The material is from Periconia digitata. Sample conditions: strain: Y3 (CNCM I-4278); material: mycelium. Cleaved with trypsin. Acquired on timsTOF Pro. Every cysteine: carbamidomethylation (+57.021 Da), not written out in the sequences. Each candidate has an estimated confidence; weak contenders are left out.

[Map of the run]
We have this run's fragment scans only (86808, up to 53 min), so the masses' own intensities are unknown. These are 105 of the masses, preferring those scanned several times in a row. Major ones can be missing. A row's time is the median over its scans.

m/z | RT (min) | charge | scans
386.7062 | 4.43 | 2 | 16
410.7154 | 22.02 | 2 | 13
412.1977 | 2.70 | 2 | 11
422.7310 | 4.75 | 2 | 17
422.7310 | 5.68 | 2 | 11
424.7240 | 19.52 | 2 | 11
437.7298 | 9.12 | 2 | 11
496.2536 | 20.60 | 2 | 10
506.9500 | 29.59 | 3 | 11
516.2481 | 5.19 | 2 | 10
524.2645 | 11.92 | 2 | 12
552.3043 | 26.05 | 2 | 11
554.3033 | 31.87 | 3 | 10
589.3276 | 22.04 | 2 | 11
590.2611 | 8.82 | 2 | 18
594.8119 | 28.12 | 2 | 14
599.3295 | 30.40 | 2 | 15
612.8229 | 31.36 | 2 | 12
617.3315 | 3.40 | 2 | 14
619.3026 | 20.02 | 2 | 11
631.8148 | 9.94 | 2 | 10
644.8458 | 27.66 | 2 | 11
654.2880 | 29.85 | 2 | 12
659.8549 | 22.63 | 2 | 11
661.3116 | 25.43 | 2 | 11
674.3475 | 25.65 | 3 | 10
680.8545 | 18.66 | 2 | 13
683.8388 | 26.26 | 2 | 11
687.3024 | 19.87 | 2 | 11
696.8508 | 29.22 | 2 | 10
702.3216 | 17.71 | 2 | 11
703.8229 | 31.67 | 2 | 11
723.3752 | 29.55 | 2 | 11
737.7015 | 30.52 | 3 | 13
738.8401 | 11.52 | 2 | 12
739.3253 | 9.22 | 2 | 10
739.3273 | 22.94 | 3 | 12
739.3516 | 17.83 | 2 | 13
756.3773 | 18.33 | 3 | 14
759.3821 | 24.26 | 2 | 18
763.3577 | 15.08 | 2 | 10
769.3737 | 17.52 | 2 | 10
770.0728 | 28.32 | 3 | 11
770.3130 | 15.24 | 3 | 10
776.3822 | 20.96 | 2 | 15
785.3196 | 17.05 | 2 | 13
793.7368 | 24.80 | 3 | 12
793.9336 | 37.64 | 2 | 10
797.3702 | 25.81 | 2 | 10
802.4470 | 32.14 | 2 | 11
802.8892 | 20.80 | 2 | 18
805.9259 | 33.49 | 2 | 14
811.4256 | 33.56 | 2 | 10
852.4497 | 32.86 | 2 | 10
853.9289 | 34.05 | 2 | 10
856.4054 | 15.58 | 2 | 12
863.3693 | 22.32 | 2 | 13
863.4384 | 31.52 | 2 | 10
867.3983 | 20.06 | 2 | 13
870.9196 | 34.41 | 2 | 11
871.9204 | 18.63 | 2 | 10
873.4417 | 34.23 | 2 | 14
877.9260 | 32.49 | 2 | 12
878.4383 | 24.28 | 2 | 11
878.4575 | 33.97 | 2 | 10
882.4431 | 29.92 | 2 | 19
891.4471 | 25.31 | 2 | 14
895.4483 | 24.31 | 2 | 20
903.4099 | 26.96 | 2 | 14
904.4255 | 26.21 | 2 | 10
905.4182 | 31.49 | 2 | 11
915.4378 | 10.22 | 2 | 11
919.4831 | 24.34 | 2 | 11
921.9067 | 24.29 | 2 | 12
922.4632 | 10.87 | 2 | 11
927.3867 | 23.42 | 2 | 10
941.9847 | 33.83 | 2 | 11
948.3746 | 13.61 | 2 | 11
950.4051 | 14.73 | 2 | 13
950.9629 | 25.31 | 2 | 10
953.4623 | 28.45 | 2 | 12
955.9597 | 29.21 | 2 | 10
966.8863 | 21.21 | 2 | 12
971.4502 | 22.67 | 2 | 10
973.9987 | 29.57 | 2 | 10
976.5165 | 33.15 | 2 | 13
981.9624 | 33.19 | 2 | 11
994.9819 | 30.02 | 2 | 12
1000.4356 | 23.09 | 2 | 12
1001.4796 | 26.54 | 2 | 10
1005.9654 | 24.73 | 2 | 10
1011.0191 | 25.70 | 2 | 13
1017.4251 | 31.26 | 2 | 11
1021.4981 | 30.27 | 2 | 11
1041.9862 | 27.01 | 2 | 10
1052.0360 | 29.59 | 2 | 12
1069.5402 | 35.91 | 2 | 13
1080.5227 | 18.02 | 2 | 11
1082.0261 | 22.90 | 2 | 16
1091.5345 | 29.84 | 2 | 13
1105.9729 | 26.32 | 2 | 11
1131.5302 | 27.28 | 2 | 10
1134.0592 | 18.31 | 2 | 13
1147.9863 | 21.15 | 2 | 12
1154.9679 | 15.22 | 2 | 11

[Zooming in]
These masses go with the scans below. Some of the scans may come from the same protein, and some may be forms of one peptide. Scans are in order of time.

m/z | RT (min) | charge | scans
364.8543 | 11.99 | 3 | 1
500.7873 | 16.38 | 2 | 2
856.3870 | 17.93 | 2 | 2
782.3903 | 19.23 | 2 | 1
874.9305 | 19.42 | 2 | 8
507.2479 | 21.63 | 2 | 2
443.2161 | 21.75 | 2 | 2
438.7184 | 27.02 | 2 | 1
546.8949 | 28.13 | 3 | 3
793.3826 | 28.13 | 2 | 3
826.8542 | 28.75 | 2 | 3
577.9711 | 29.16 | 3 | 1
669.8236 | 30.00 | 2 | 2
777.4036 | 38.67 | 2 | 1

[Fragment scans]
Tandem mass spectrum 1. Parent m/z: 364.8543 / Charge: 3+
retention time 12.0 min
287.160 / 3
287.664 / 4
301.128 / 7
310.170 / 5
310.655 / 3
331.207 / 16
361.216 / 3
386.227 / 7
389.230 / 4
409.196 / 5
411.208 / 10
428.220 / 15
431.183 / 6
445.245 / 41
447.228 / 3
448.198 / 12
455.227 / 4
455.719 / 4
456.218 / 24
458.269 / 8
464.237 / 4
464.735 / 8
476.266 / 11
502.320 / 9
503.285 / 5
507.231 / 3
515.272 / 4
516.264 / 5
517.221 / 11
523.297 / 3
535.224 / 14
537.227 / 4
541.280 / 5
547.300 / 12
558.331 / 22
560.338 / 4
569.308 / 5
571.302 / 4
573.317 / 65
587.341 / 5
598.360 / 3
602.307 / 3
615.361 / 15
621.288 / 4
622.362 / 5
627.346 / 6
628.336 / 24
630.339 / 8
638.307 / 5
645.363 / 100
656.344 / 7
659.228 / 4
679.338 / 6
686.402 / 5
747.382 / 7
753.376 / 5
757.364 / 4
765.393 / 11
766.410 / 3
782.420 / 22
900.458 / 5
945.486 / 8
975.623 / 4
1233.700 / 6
First choice: FYHSLNGVR
Chance of being right: 99%
From: Succinate dehydrogenase subunit C (PDIGIT_LOCUS2732, A0A9W4XIG3)
Fragment ions: 301.128: int(YH); 331.207: y3; 428.220: y4-NH3; 445.245: y4; 448.198: b3; 464.237: y8-H2O 2+; 464.735: y8-NH3 2+; 507.231: a4; 517.221: b4-H2O; 535.224: b4; 558.331: y5; 627.346: y6-H2O; 628.336: y6-NH3; 645.363: y6; 765.393: y7-NH3; 782.420: y7; 945.486: y8

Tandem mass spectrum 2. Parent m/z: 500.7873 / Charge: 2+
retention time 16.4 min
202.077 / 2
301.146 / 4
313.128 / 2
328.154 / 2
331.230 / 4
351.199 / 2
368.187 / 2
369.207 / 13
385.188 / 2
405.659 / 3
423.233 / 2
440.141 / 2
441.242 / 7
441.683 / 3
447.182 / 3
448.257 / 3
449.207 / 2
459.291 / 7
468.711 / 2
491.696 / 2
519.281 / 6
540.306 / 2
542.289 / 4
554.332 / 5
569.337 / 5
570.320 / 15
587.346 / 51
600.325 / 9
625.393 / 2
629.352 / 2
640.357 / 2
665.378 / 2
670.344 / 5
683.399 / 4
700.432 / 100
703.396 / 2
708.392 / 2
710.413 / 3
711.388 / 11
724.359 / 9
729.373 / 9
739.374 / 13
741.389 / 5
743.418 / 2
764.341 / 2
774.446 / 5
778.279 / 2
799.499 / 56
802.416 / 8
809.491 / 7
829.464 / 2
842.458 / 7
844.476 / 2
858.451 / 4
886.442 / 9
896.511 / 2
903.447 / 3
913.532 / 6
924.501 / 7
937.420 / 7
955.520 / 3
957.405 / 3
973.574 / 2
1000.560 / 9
First choice: unknown

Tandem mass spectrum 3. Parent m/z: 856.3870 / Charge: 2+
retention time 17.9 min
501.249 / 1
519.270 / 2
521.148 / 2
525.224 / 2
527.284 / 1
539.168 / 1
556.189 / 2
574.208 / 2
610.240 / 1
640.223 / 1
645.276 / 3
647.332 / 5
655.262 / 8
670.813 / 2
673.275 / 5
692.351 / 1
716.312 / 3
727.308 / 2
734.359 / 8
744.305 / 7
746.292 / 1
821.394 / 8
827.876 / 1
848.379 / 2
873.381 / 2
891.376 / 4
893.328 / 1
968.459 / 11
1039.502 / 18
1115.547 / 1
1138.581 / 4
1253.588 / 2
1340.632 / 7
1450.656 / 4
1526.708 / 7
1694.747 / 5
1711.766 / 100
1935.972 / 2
First choice: GEGQSDVAFSSGADASVK
Chance of being right: 99%
From: Transmembrane protein 19 (PDIGIT_LOCUS556, A0A9W4U173)
Fragment ions: 519.270: y5; 556.189: b6-H2O; 574.208: b6; 645.276: a7; 647.332: y7; 655.262: b7-H2O; 670.813: y14 2+; 673.275: b7; 716.312: a8; 734.359: y8; 744.305: b8; 821.394: y9; 827.876: y17 2+; 873.381: b9-H2O; 891.376: b9; 968.459: y10; 1039.502: y11; 1138.581: y12; 1253.588: y13; 1340.632: y14; 1450.656: y15-H2O; 1711.766: precursor

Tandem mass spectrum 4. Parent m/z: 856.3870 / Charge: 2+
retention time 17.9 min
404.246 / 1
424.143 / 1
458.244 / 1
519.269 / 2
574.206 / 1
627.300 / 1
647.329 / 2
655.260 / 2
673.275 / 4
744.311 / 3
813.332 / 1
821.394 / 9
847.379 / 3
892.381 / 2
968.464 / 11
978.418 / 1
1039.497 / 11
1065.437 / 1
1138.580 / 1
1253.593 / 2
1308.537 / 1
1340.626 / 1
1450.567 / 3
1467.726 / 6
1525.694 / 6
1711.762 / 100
The same precursor as scan 3 and at about the same time. Recurring here: that scan's y5, y7, y9, y10, y11, y12, y13 and y14.
First choice: GEGQSDVAFSSGADASVK
Chance of being right: 99%
From: Transmembrane protein 19 (PDIGIT_LOCUS556, A0A9W4U173)
Fragment ions: 404.246: y4; 519.269: y5; 574.206: b6; 627.300: y13 2+; 647.329: y7; 655.260: b7-H2O; 673.275: b7; 744.311: b8; 821.394: y9; 847.379: precursor-H2O 2+; 968.464: y10; 978.418: b10; 1039.497: y11; 1065.437: b11; 1138.580: y12; 1253.593: y13; 1308.537: b14; 1340.626: y14; 1525.694: y16; 1711.762: precursor

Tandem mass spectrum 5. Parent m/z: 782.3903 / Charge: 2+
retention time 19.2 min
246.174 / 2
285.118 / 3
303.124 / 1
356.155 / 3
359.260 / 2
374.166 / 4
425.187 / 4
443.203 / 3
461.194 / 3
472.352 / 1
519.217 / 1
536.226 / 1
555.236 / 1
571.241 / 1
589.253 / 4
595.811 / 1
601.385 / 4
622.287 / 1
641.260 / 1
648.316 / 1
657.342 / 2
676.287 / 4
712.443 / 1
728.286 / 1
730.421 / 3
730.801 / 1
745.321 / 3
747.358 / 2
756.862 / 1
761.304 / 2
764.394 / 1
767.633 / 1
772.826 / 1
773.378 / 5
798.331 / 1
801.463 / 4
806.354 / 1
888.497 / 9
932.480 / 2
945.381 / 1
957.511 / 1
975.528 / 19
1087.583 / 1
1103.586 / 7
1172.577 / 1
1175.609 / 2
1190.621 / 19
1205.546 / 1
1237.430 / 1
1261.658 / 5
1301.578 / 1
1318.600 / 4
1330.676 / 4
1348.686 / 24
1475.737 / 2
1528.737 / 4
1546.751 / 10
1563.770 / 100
First choice: SQSASQSSAEEILVK
Chance of being right: 99%
From: Succinate dehydrogenase subunit C (PDIGIT_LOCUS2732, A0A9W4XIG3)
Fragment ions: 285.118: b3-H2O; 303.124: b3; 356.155: b4-H2O; 359.260: y3; 374.166: b4; 461.194: b5; 472.352: y4; 571.241: b6-H2O; 589.253: b6; 595.811: y11 2+; 601.385: y5; 676.287: b7; 730.421: y6; 745.321: b8-H2O; 773.378: precursor-H2O 2+; 801.463: y7; 888.497: y8; 945.381: b10-H2O; 957.511: y9-H2O; 975.528: y9; 1103.586: y10; 1190.621: y11; 1261.658: y12; 1301.578: b13-NH3; 1318.600: b13; 1330.676: y13-H2O; 1348.686: y13; 1563.770: precursor

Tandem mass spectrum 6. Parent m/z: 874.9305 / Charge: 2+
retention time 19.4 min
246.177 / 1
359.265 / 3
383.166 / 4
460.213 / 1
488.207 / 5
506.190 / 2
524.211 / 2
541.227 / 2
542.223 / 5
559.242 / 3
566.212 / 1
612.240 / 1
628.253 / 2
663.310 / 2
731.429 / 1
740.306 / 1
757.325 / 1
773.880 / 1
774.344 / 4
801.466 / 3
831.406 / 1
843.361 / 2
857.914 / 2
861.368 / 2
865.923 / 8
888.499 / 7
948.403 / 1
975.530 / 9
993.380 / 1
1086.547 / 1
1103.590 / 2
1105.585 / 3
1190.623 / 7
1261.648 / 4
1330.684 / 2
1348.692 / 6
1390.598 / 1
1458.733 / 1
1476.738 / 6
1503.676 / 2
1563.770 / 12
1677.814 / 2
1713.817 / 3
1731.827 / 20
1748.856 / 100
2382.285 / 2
Against scan 5, the neutral mass is about 185.08 Da heavier. Recurring here: that scan's y3, y7, y8, y9, y10, y11, y12 and y13. Moved by the same mass: that scan's b3 to 488.207 (b5 here), b4 to 559.242 (b6 here), b6 to 774.344 (b8 here), b7 to 861.368 (b9 here), b13 to 1503.676 (b15 here).
First choice: ANSQSASQSSAEEILVK
Chance of being right: 99%
From: Succinate dehydrogenase subunit C (PDIGIT_LOCUS2732, A0A9W4XIG3)
Fragment ions: 246.177: y2; 359.265: y3; 383.166: b4-H2O; 460.213: a5; 488.207: b5; 541.227: b6-H2O; 542.223: b6-NH3; 559.242: b6; 628.253: b7-H2O; 773.880: y15-NH3 2+; 774.344: b8; 801.466: y7; 843.361: b9-H2O; 861.368: b9; 865.923: precursor-H2O 2+; 888.499: y8; 948.403: b10; 975.530: y9; 1086.547: y10-NH3; 1103.590: y10; 1190.623: y11; 1261.648: y12; 1330.684: y13-H2O; 1348.692: y13; 1390.598: b14; 1458.733: y14-H2O; 1476.738: y14; 1503.676: b15; 1563.770: y15; 1677.814: y16; 1748.856: precursor

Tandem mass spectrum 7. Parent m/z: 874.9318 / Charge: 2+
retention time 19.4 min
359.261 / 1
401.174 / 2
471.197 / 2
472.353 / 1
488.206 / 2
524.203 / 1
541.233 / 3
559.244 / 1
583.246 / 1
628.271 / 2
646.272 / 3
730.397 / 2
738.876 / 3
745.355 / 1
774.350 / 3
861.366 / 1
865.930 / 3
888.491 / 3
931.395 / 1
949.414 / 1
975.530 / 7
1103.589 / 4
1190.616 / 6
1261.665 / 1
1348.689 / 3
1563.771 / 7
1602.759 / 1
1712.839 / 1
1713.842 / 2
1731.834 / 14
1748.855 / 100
The same precursor as scan 6 and at about the same time. Recurring here: that scan's y3, y8, y9, y10, y11, y12, y13 and y15.
First choice: ANSQSASQSSAEEILVK
Chance of being right: 99%
From: Succinate dehydrogenase subunit C (PDIGIT_LOCUS2732, A0A9W4XIG3)
Fragment ions: 359.261: y3; 401.174: b4; 472.353: y4; 488.206: b5; 541.233: b6-H2O; 559.244: b6; 628.271: b7-H2O; 646.272: b7; 738.876: y14 2+; 774.350: b8; 861.366: b9; 865.930: precursor-H2O 2+; 888.491: y8; 975.530: y9; 1103.589: y10; 1190.616: y11; 1261.665: y12; 1348.689: y13; 1563.771: y15; 1602.759: b16; 1748.855: precursor

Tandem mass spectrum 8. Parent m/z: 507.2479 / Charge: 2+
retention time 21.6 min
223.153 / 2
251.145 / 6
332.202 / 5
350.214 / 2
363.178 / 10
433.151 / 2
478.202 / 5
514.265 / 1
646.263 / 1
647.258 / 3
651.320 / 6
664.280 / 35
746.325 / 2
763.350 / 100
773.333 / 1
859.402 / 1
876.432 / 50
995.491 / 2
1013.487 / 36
First choice: HLVWDMGR
Chance of being right: 99%
From: Succinate dehydrogenase subunit C (PDIGIT_LOCUS2732, A0A9W4XIG3)
Fragment ions: 223.153: a2; 251.145: b2; 332.202: b3-H2O; 350.214: b3; 363.178: y3; 433.151: int(WDM); 478.202: y4; 514.265: int(LVWD); 647.258: y5-NH3; 651.320: b5; 664.280: y5; 746.325: y6-NH3; 763.350: y6; 859.402: y7-NH3; 876.432: y7; 1013.487: precursor

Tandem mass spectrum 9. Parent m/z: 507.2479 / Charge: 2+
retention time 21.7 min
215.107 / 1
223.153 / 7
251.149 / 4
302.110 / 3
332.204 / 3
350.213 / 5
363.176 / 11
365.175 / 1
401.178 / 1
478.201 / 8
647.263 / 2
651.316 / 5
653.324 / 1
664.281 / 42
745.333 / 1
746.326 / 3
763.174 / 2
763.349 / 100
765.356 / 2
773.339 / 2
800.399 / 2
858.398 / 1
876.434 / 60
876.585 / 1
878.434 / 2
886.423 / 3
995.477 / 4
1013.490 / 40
Same precursor as scan 8 and at about the same time. The peaks in common include that scan's b2, b3, b5, y3, y4, y5, y6 and y7.
First choice: HLVWDMGR
Chance of being right: 99%
From: Succinate dehydrogenase subunit C (PDIGIT_LOCUS2732, A0A9W4XIG3)
Fragment ions: 223.153: a2; 251.149: b2; 302.110: int(WD); 332.204: b3-H2O; 350.213: b3; 363.176: y3; 401.178: int(VWD); 478.201: y4; 647.263: y5-NH3; 651.316: b5; 664.281: y5; 745.333: y6-H2O; 746.326: y6-NH3; 763.349: y6; 876.434: y7; 1013.490: precursor

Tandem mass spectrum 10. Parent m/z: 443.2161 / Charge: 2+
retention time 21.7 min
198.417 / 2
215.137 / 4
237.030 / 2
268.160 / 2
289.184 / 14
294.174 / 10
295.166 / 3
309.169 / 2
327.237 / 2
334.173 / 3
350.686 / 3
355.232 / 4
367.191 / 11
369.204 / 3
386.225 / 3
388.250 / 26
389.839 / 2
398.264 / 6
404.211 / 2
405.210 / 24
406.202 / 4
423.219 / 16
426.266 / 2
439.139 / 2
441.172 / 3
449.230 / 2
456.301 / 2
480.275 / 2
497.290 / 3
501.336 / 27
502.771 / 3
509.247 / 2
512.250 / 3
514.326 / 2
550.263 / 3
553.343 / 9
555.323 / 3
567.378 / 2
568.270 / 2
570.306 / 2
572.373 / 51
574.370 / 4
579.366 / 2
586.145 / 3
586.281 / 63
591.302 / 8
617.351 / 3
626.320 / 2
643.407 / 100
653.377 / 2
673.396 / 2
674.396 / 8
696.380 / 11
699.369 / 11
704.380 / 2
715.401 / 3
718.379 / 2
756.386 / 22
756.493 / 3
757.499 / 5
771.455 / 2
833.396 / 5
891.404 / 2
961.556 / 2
First choice: EGLYEFK
Chance of being right: 70%
Alternative assignments: other [30%]
From: Fumarylacetoacetase-like C-terminal domain-containing protein (PDIGIT_LOCUS2157, A0A9W4U664), if the peptide is right
Fragment ions: 405.210: y3-H2O; 406.202: y3-NH3; 423.219: y3; 568.270: y4-H2O; 586.281: y4; 699.369: y5; 756.386: y6

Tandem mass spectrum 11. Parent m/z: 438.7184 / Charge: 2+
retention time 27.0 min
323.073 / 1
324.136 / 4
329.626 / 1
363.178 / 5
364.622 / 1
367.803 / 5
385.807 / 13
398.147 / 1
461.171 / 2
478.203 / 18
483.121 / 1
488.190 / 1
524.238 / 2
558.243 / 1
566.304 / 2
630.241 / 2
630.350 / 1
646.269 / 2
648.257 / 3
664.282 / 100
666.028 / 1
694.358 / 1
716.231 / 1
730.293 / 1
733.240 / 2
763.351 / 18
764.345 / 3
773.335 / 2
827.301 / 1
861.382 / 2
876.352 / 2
Compared with scan 8, the neutral mass is about 137.06 Da lighter. Recurring here: scan 8's y3, y4, y5 and y6.
First choice: LVWDMGR
Chance of being right: 98%
From: Succinate dehydrogenase subunit C (PDIGIT_LOCUS2732, A0A9W4XIG3)
Fragment ions: 324.136: y5-NH3 2+; 363.178: y3; 478.203: y4; 646.269: y5-H2O; 664.282: y5; 763.351: y6

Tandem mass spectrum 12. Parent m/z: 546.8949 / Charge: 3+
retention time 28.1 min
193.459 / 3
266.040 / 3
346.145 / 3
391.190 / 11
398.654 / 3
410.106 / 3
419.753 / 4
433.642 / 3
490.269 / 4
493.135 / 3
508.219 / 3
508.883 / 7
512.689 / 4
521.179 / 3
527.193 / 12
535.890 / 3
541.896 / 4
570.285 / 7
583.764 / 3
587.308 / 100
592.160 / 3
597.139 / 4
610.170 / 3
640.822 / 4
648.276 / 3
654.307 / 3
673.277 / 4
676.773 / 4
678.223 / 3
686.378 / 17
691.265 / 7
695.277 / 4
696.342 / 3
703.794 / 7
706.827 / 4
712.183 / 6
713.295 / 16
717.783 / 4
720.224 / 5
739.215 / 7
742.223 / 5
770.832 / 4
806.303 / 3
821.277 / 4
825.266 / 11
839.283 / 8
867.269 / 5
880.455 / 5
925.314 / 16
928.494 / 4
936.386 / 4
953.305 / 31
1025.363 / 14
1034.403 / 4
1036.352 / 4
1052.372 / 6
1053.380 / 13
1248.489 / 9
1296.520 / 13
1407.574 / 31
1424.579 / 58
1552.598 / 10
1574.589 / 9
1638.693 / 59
First choice: DVEEANIEVPVTDR plus an iron(III) ion in place of three protons (+52.911 Da), site not determined
Chance of being right: 90%
From: Fumarylacetoacetase-like C-terminal domain-containing protein (PDIGIT_LOCUS2157, A0A9W4U664)
Fragment ions: 391.190: y3; 490.269: y4; 570.285: y5-NH3; 587.308: y5; 597.139: b5; 648.276: y11 2+; 686.378: y6; 703.794: y12-H2O 2+; 928.494: y8; 953.305: b8; 1052.372: b9; 1248.489: b11; 1407.574: y12-NH3; 1424.579: y12

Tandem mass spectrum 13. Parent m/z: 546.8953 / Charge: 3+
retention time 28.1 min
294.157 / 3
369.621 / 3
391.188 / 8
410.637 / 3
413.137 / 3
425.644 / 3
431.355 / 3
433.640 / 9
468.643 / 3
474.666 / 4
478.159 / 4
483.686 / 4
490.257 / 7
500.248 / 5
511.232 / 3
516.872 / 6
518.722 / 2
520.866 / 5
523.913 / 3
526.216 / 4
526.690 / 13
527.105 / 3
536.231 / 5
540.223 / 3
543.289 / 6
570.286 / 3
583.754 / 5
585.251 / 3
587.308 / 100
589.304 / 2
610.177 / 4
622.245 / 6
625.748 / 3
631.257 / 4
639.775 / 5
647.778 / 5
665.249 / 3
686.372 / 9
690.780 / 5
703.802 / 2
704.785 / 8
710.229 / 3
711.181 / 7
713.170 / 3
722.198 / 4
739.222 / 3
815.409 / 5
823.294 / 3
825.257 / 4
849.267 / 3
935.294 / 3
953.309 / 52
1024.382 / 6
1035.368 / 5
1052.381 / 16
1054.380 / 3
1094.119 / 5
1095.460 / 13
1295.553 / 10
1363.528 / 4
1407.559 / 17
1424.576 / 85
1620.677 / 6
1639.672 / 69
Same precursor as scan 12 and at about the same time. A modification may sit on another residue here, which would move the fragments between the two sites. Recurring here: scan 12's b8, b9, y3, y4, y5, y6 and y12.
First choice: DVEEANIEVPVTDR, carrying an iron(III) ion in place of three protons (+52.911 Da) at an undetermined site
Chance of being right: 90%
From: Fumarylacetoacetase-like C-terminal domain-containing protein (PDIGIT_LOCUS2157, A0A9W4U664)
Fragment ions: 294.157: y5 2+; 391.188: y3; 490.257: y4; 526.216: b5-H2O; 570.286: y5-NH3; 583.754: y10 2+; 587.308: y5; 639.775: y11-NH3 2+; 686.372: y6; 703.802: y12-H2O 2+; 935.294: b8-H2O; 953.309: b8; 1035.368: b9-NH3; 1052.381: b9; 1095.460: y9; 1295.553: y11; 1407.559: y12-NH3; 1424.576: y12

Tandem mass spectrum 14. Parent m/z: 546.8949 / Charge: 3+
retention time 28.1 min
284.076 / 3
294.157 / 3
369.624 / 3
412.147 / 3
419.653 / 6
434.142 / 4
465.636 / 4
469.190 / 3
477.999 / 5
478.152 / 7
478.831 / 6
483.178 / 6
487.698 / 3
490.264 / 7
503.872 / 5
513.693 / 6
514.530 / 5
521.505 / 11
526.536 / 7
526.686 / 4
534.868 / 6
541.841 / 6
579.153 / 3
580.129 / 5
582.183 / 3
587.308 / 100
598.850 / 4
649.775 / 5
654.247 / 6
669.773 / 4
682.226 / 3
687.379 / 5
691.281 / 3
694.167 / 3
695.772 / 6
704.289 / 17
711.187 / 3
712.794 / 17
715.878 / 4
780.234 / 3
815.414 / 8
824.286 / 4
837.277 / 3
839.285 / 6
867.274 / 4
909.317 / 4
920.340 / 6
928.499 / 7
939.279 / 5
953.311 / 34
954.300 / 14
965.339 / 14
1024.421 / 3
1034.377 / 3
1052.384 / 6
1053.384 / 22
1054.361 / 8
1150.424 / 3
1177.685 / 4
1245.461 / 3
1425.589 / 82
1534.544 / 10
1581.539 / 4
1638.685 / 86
First choice: DVEEANIEVPVTDR plus an iron(III) ion in place of three protons (+52.911 Da), site not determined
Chance of being right: 40%
Alternative assignments: other [60%]
From: Fumarylacetoacetase-like C-terminal domain-containing protein (PDIGIT_LOCUS2157, A0A9W4U664), if the peptide is right
Fragment ions: 294.157: y5 2+; 490.264: y4; 587.308: y5; 704.289: y12-NH3 2+; 711.187: b6; 712.794: y12 2+; 815.414: y7; 928.499: y8; 953.311: b8; 1034.377: b9-H2O; 1052.384: b9; 1638.685: precursor

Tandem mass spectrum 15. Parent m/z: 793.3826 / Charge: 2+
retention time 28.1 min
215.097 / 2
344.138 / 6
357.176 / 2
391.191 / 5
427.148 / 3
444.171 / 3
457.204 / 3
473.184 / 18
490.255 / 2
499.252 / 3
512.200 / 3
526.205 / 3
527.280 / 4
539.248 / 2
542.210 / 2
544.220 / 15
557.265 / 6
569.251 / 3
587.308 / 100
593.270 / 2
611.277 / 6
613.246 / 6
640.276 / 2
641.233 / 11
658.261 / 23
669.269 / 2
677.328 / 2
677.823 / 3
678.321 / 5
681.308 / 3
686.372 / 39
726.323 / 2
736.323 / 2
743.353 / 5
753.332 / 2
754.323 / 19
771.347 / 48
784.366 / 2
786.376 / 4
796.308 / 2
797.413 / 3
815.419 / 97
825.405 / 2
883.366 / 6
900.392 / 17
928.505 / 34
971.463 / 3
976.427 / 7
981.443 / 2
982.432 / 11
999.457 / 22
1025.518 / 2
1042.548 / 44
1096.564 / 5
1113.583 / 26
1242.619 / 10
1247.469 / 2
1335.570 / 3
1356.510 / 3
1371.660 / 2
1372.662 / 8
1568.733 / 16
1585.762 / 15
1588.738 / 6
Compared with scan 12, the neutral mass is about 52.91 Da lighter. Shared peaks include that scan's y3, y5, y6 and y8. Shifted by that mass: that scan's b5 to 544.220, b8 to 900.392, b9 to 999.457, y12 to 1371.660.
First choice: DVEEANIEVPVTDR
Chance of being right: 99%
From: Fumarylacetoacetase-like C-terminal domain-containing protein (PDIGIT_LOCUS2157, A0A9W4U664)
Fragment ions: 215.097: b2; 344.138: b3; 357.176: int(NIE); 391.191: y3; 444.171: int(EEAN); 473.184: b4; 490.255: y4; 526.205: b5-H2O; 544.220: b5; 587.308: y5; 641.233: b6-NH3; 658.261: b6; 677.328: y12-H2O 2+; 677.823: y12-NH3 2+; 686.372: y6; 743.353: a7; 753.332: b7-H2O; 754.323: b7-NH3; 771.347: b7; 784.366: precursor-H2O 2+; 797.413: y7-H2O; 815.419: y7; 883.366: b8-NH3; 900.392: b8; 928.505: y8; 971.463: a9; 981.443: b9-H2O; 982.432: b9-NH3; 999.457: b9; 1025.518: y9-NH3; 1042.548: y9; 1096.564: y10-NH3; 1113.583: y10; 1242.619: y11; 1371.660: y12; 1585.762: precursor

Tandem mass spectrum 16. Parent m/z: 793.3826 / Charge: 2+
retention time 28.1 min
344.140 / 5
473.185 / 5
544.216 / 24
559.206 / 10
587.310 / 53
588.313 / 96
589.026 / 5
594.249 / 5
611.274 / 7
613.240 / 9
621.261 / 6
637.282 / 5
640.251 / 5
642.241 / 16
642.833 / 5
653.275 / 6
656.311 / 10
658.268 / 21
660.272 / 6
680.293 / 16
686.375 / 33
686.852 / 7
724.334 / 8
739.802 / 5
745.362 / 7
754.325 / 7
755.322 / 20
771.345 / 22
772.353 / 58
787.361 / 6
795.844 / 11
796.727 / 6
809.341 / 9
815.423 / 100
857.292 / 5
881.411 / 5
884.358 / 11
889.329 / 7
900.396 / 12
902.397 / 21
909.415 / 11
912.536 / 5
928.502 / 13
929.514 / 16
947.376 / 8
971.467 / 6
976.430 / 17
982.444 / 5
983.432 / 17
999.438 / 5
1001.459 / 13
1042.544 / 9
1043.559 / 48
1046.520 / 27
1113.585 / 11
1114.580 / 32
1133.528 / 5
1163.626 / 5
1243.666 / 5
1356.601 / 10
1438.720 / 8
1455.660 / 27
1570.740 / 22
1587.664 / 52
The same precursor as scan 15 and at about the same time. Shared peaks include that scan's b8, b9, y5, y6, y7, y8, y9 and y10.
First choice: DVEEANIEVPVTDR
Chance of being right: 99%
From: Fumarylacetoacetase-like C-terminal domain-containing protein (PDIGIT_LOCUS2157, A0A9W4U664)
Fragment ions: 344.140: b3; 473.185: b4; 544.216: b5; 587.310: y5; 640.251: b6-H2O; 658.268: b6; 686.375: y6; 754.325: b7-NH3; 771.345: b7; 815.423: y7; 900.396: b8; 928.502: y8; 982.444: b9-NH3; 999.438: b9; 1042.544: y9; 1113.585: y10

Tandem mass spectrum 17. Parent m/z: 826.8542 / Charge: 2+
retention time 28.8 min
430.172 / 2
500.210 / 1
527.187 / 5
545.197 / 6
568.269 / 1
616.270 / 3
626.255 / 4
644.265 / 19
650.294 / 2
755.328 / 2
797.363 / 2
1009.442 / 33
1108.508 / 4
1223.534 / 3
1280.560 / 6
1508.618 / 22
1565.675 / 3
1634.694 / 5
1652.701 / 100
First choice: no reliable match

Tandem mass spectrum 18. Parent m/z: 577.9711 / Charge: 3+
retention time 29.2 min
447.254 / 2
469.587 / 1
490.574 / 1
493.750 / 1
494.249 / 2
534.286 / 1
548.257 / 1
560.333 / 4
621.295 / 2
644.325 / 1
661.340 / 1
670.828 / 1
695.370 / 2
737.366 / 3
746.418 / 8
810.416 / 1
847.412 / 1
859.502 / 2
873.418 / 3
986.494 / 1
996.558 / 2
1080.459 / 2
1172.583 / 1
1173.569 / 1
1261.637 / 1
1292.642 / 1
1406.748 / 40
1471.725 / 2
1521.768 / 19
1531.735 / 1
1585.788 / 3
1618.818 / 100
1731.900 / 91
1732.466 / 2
First choice: IPDPQNAHLWLSVNK
Chance of being right: 99%
From: Fumarylacetoacetase-like C-terminal domain-containing protein (PDIGIT_LOCUS2157, A0A9W4U664)
Fragment ions: 447.254: y4; 469.587: y12 3+; 493.750: b9 2+; 548.257: int(PQNAH); 560.333: y5; 661.340: int(PQNAHL); 695.370: y12-NH3 2+; 746.418: y6; 859.502: y7; 873.418: b8; 986.494: b9; 996.558: y8; 1172.583: b10; 1406.748: y12; 1521.768: y13; 1585.788: b14; 1618.818: y14; 1731.900: precursor

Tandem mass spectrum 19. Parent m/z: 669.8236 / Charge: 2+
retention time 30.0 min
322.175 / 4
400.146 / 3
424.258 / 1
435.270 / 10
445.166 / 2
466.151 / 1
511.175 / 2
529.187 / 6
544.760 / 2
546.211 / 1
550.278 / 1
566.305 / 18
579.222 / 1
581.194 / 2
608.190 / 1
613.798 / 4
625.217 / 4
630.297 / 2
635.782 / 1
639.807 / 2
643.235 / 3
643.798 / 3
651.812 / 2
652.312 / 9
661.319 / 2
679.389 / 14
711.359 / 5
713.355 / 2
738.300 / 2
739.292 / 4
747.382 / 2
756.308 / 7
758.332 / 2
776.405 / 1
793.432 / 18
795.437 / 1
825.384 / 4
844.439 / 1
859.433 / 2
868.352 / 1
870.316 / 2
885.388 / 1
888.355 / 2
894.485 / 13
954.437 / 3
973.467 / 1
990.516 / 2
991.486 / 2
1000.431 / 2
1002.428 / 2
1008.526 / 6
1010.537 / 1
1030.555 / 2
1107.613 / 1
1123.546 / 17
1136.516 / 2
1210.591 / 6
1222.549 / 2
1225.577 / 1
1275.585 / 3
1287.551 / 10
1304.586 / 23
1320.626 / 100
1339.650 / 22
First choice: QSDNTNLMLFR
Chance of being right: 99%
From: Fumarylacetoacetase-like C-terminal domain-containing protein (PDIGIT_LOCUS2157, A0A9W4U664)
Fragment ions: 435.270: y3; 445.166: b4; 529.187: b5-NH3; 546.211: b5; 566.305: y4; 643.235: b6-NH3; 661.319: precursor-NH3 2+; 679.389: y5; 756.308: b7-NH3; 776.405: y6-NH3; 793.432: y6; 894.485: y7; 990.516: y8-H2O; 991.486: y8-NH3; 1000.431: b9-NH3; 1008.526: y8; 1123.546: y9; 1210.591: y10

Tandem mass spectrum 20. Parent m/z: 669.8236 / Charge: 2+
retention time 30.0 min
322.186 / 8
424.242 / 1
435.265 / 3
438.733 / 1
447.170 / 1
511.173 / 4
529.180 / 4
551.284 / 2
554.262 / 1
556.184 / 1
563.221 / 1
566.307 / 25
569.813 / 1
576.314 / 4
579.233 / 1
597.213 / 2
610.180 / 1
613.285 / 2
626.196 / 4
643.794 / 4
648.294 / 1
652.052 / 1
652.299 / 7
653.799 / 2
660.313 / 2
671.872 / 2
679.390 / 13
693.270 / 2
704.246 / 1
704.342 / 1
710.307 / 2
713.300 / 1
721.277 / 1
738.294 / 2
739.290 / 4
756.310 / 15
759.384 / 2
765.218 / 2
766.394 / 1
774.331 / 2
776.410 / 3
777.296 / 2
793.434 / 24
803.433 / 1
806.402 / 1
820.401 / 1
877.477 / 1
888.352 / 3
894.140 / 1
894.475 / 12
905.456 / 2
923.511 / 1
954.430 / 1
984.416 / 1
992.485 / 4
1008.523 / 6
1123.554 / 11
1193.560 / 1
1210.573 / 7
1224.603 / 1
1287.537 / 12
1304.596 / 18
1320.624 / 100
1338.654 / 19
Same precursor as scan 19 and at about the same time. The peaks in common include scan 19's y3, y4, y5, y6, y7, y8, y9 and y10.
First choice: QSDNTNLMLFR
Chance of being right: 99%
From: Fumarylacetoacetase-like C-terminal domain-containing protein (PDIGIT_LOCUS2157, A0A9W4U664)
Fragment ions: 322.186: y2; 435.265: y3; 438.733: y7-H2O 2+; 529.180: b5-NH3; 566.307: y4; 679.390: y5; 756.310: b7-NH3; 776.410: y6-NH3; 793.434: y6; 894.475: y7; 1008.523: y8; 1123.554: y9; 1193.560: y10-NH3; 1210.573: y10

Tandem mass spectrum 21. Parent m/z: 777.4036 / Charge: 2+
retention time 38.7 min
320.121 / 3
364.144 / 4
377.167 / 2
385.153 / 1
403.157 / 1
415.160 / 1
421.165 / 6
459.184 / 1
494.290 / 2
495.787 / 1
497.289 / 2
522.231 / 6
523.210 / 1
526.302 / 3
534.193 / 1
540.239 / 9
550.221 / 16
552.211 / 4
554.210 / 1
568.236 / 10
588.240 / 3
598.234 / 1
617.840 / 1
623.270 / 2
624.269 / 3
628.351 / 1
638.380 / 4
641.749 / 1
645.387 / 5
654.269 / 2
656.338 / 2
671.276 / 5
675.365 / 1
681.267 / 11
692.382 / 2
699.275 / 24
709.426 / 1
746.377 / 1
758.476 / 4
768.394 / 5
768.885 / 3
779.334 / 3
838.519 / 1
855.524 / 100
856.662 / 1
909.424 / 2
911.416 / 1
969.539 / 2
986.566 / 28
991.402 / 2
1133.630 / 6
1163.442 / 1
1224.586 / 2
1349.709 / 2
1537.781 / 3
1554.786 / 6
First choice: GFDTFMPISNIIAK
Chance of being right: 99%
From: Fumarylacetoacetase-like C-terminal domain-containing protein (PDIGIT_LOCUS2157, A0A9W4U664)
Fragment ions: 320.121: b3; 403.157: b4-H2O; 421.165: b4; 540.239: a5; 550.221: b5-H2O; 568.236: b5; 617.840: y11 2+; 628.351: y6-NH3; 638.380: int(PISNII); 645.387: y6; 671.276: a6; 675.365: y12 2+; 681.267: b6-H2O; 699.275: b6; 758.476: y7; 768.394: precursor-H2O 2+; 768.885: precursor-NH3 2+; 855.524: y8; 909.424: b8; 969.539: y9-NH3; 986.566: y9; 1133.630: y10; 1349.709: y12

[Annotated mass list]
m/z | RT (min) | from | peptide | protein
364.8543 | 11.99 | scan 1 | FYHSLNGVR | Succinate dehydrogenase subunit C (A0A9W4XIG3)
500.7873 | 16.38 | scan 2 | not assigned | -
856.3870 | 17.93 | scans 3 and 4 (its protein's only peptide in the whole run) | GEGQSDVAFSSGADASVK | Transmembrane protein 19 (A0A9W4U173) (rests on one peptide)
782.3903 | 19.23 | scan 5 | SQSASQSSAEEILVK | Succinate dehydrogenase subunit C (A0A9W4XIG3)
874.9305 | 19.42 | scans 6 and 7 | ANSQSASQSSAEEILVK | Succinate dehydrogenase subunit C (A0A9W4XIG3)
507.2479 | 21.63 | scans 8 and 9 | HLVWDMGR | Succinate dehydrogenase subunit C (A0A9W4XIG3)
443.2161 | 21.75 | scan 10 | EGLYEFK (uncertain) | Fumarylacetoacetase-like C-terminal domain-containing protein (A0A9W4U664), if the peptide is right
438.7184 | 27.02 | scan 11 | LVWDMGR | Succinate dehydrogenase subunit C (A0A9W4XIG3)
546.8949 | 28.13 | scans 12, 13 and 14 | DVEEANIEVPVTDR with an iron(III) ion in place of three protons (+52.911 Da); the site is not settled | Fumarylacetoacetase-like C-terminal domain-containing protein (A0A9W4U664)
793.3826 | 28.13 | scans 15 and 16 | DVEEANIEVPVTDR | Fumarylacetoacetase-like C-terminal domain-containing protein (A0A9W4U664)
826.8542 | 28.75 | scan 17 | not assigned | -
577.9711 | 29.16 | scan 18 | IPDPQNAHLWLSVNK | Fumarylacetoacetase-like C-terminal domain-containing protein (A0A9W4U664)
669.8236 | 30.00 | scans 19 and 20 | QSDNTNLMLFR | Fumarylacetoacetase-like C-terminal domain-containing protein (A0A9W4U664)
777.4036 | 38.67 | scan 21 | GFDTFMPISNIIAK | Fumarylacetoacetase-like C-terminal domain-containing protein (A0A9W4U664)

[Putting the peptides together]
- Scans 1, 5, 6, 7, 8, 9 and 11: 5 peptides of Succinate dehydrogenase subunit C (PDIGIT_LOCUS2732, A0A9W4XIG3). These scans cover residues 33-49 and 132-148 of its 177 residues.
- Scans 12, 13, 15, 16, 18, 19, 20 and 21: 4 peptides of Fumarylacetoacetase-like C-terminal domain-containing protein (PDIGIT_LOCUS2157, A0A9W4U664). These scans cover residues 141-154, 157-171, 175-185 and 232-245 of its 254 residues. Scans 10 and 14 may belong here too.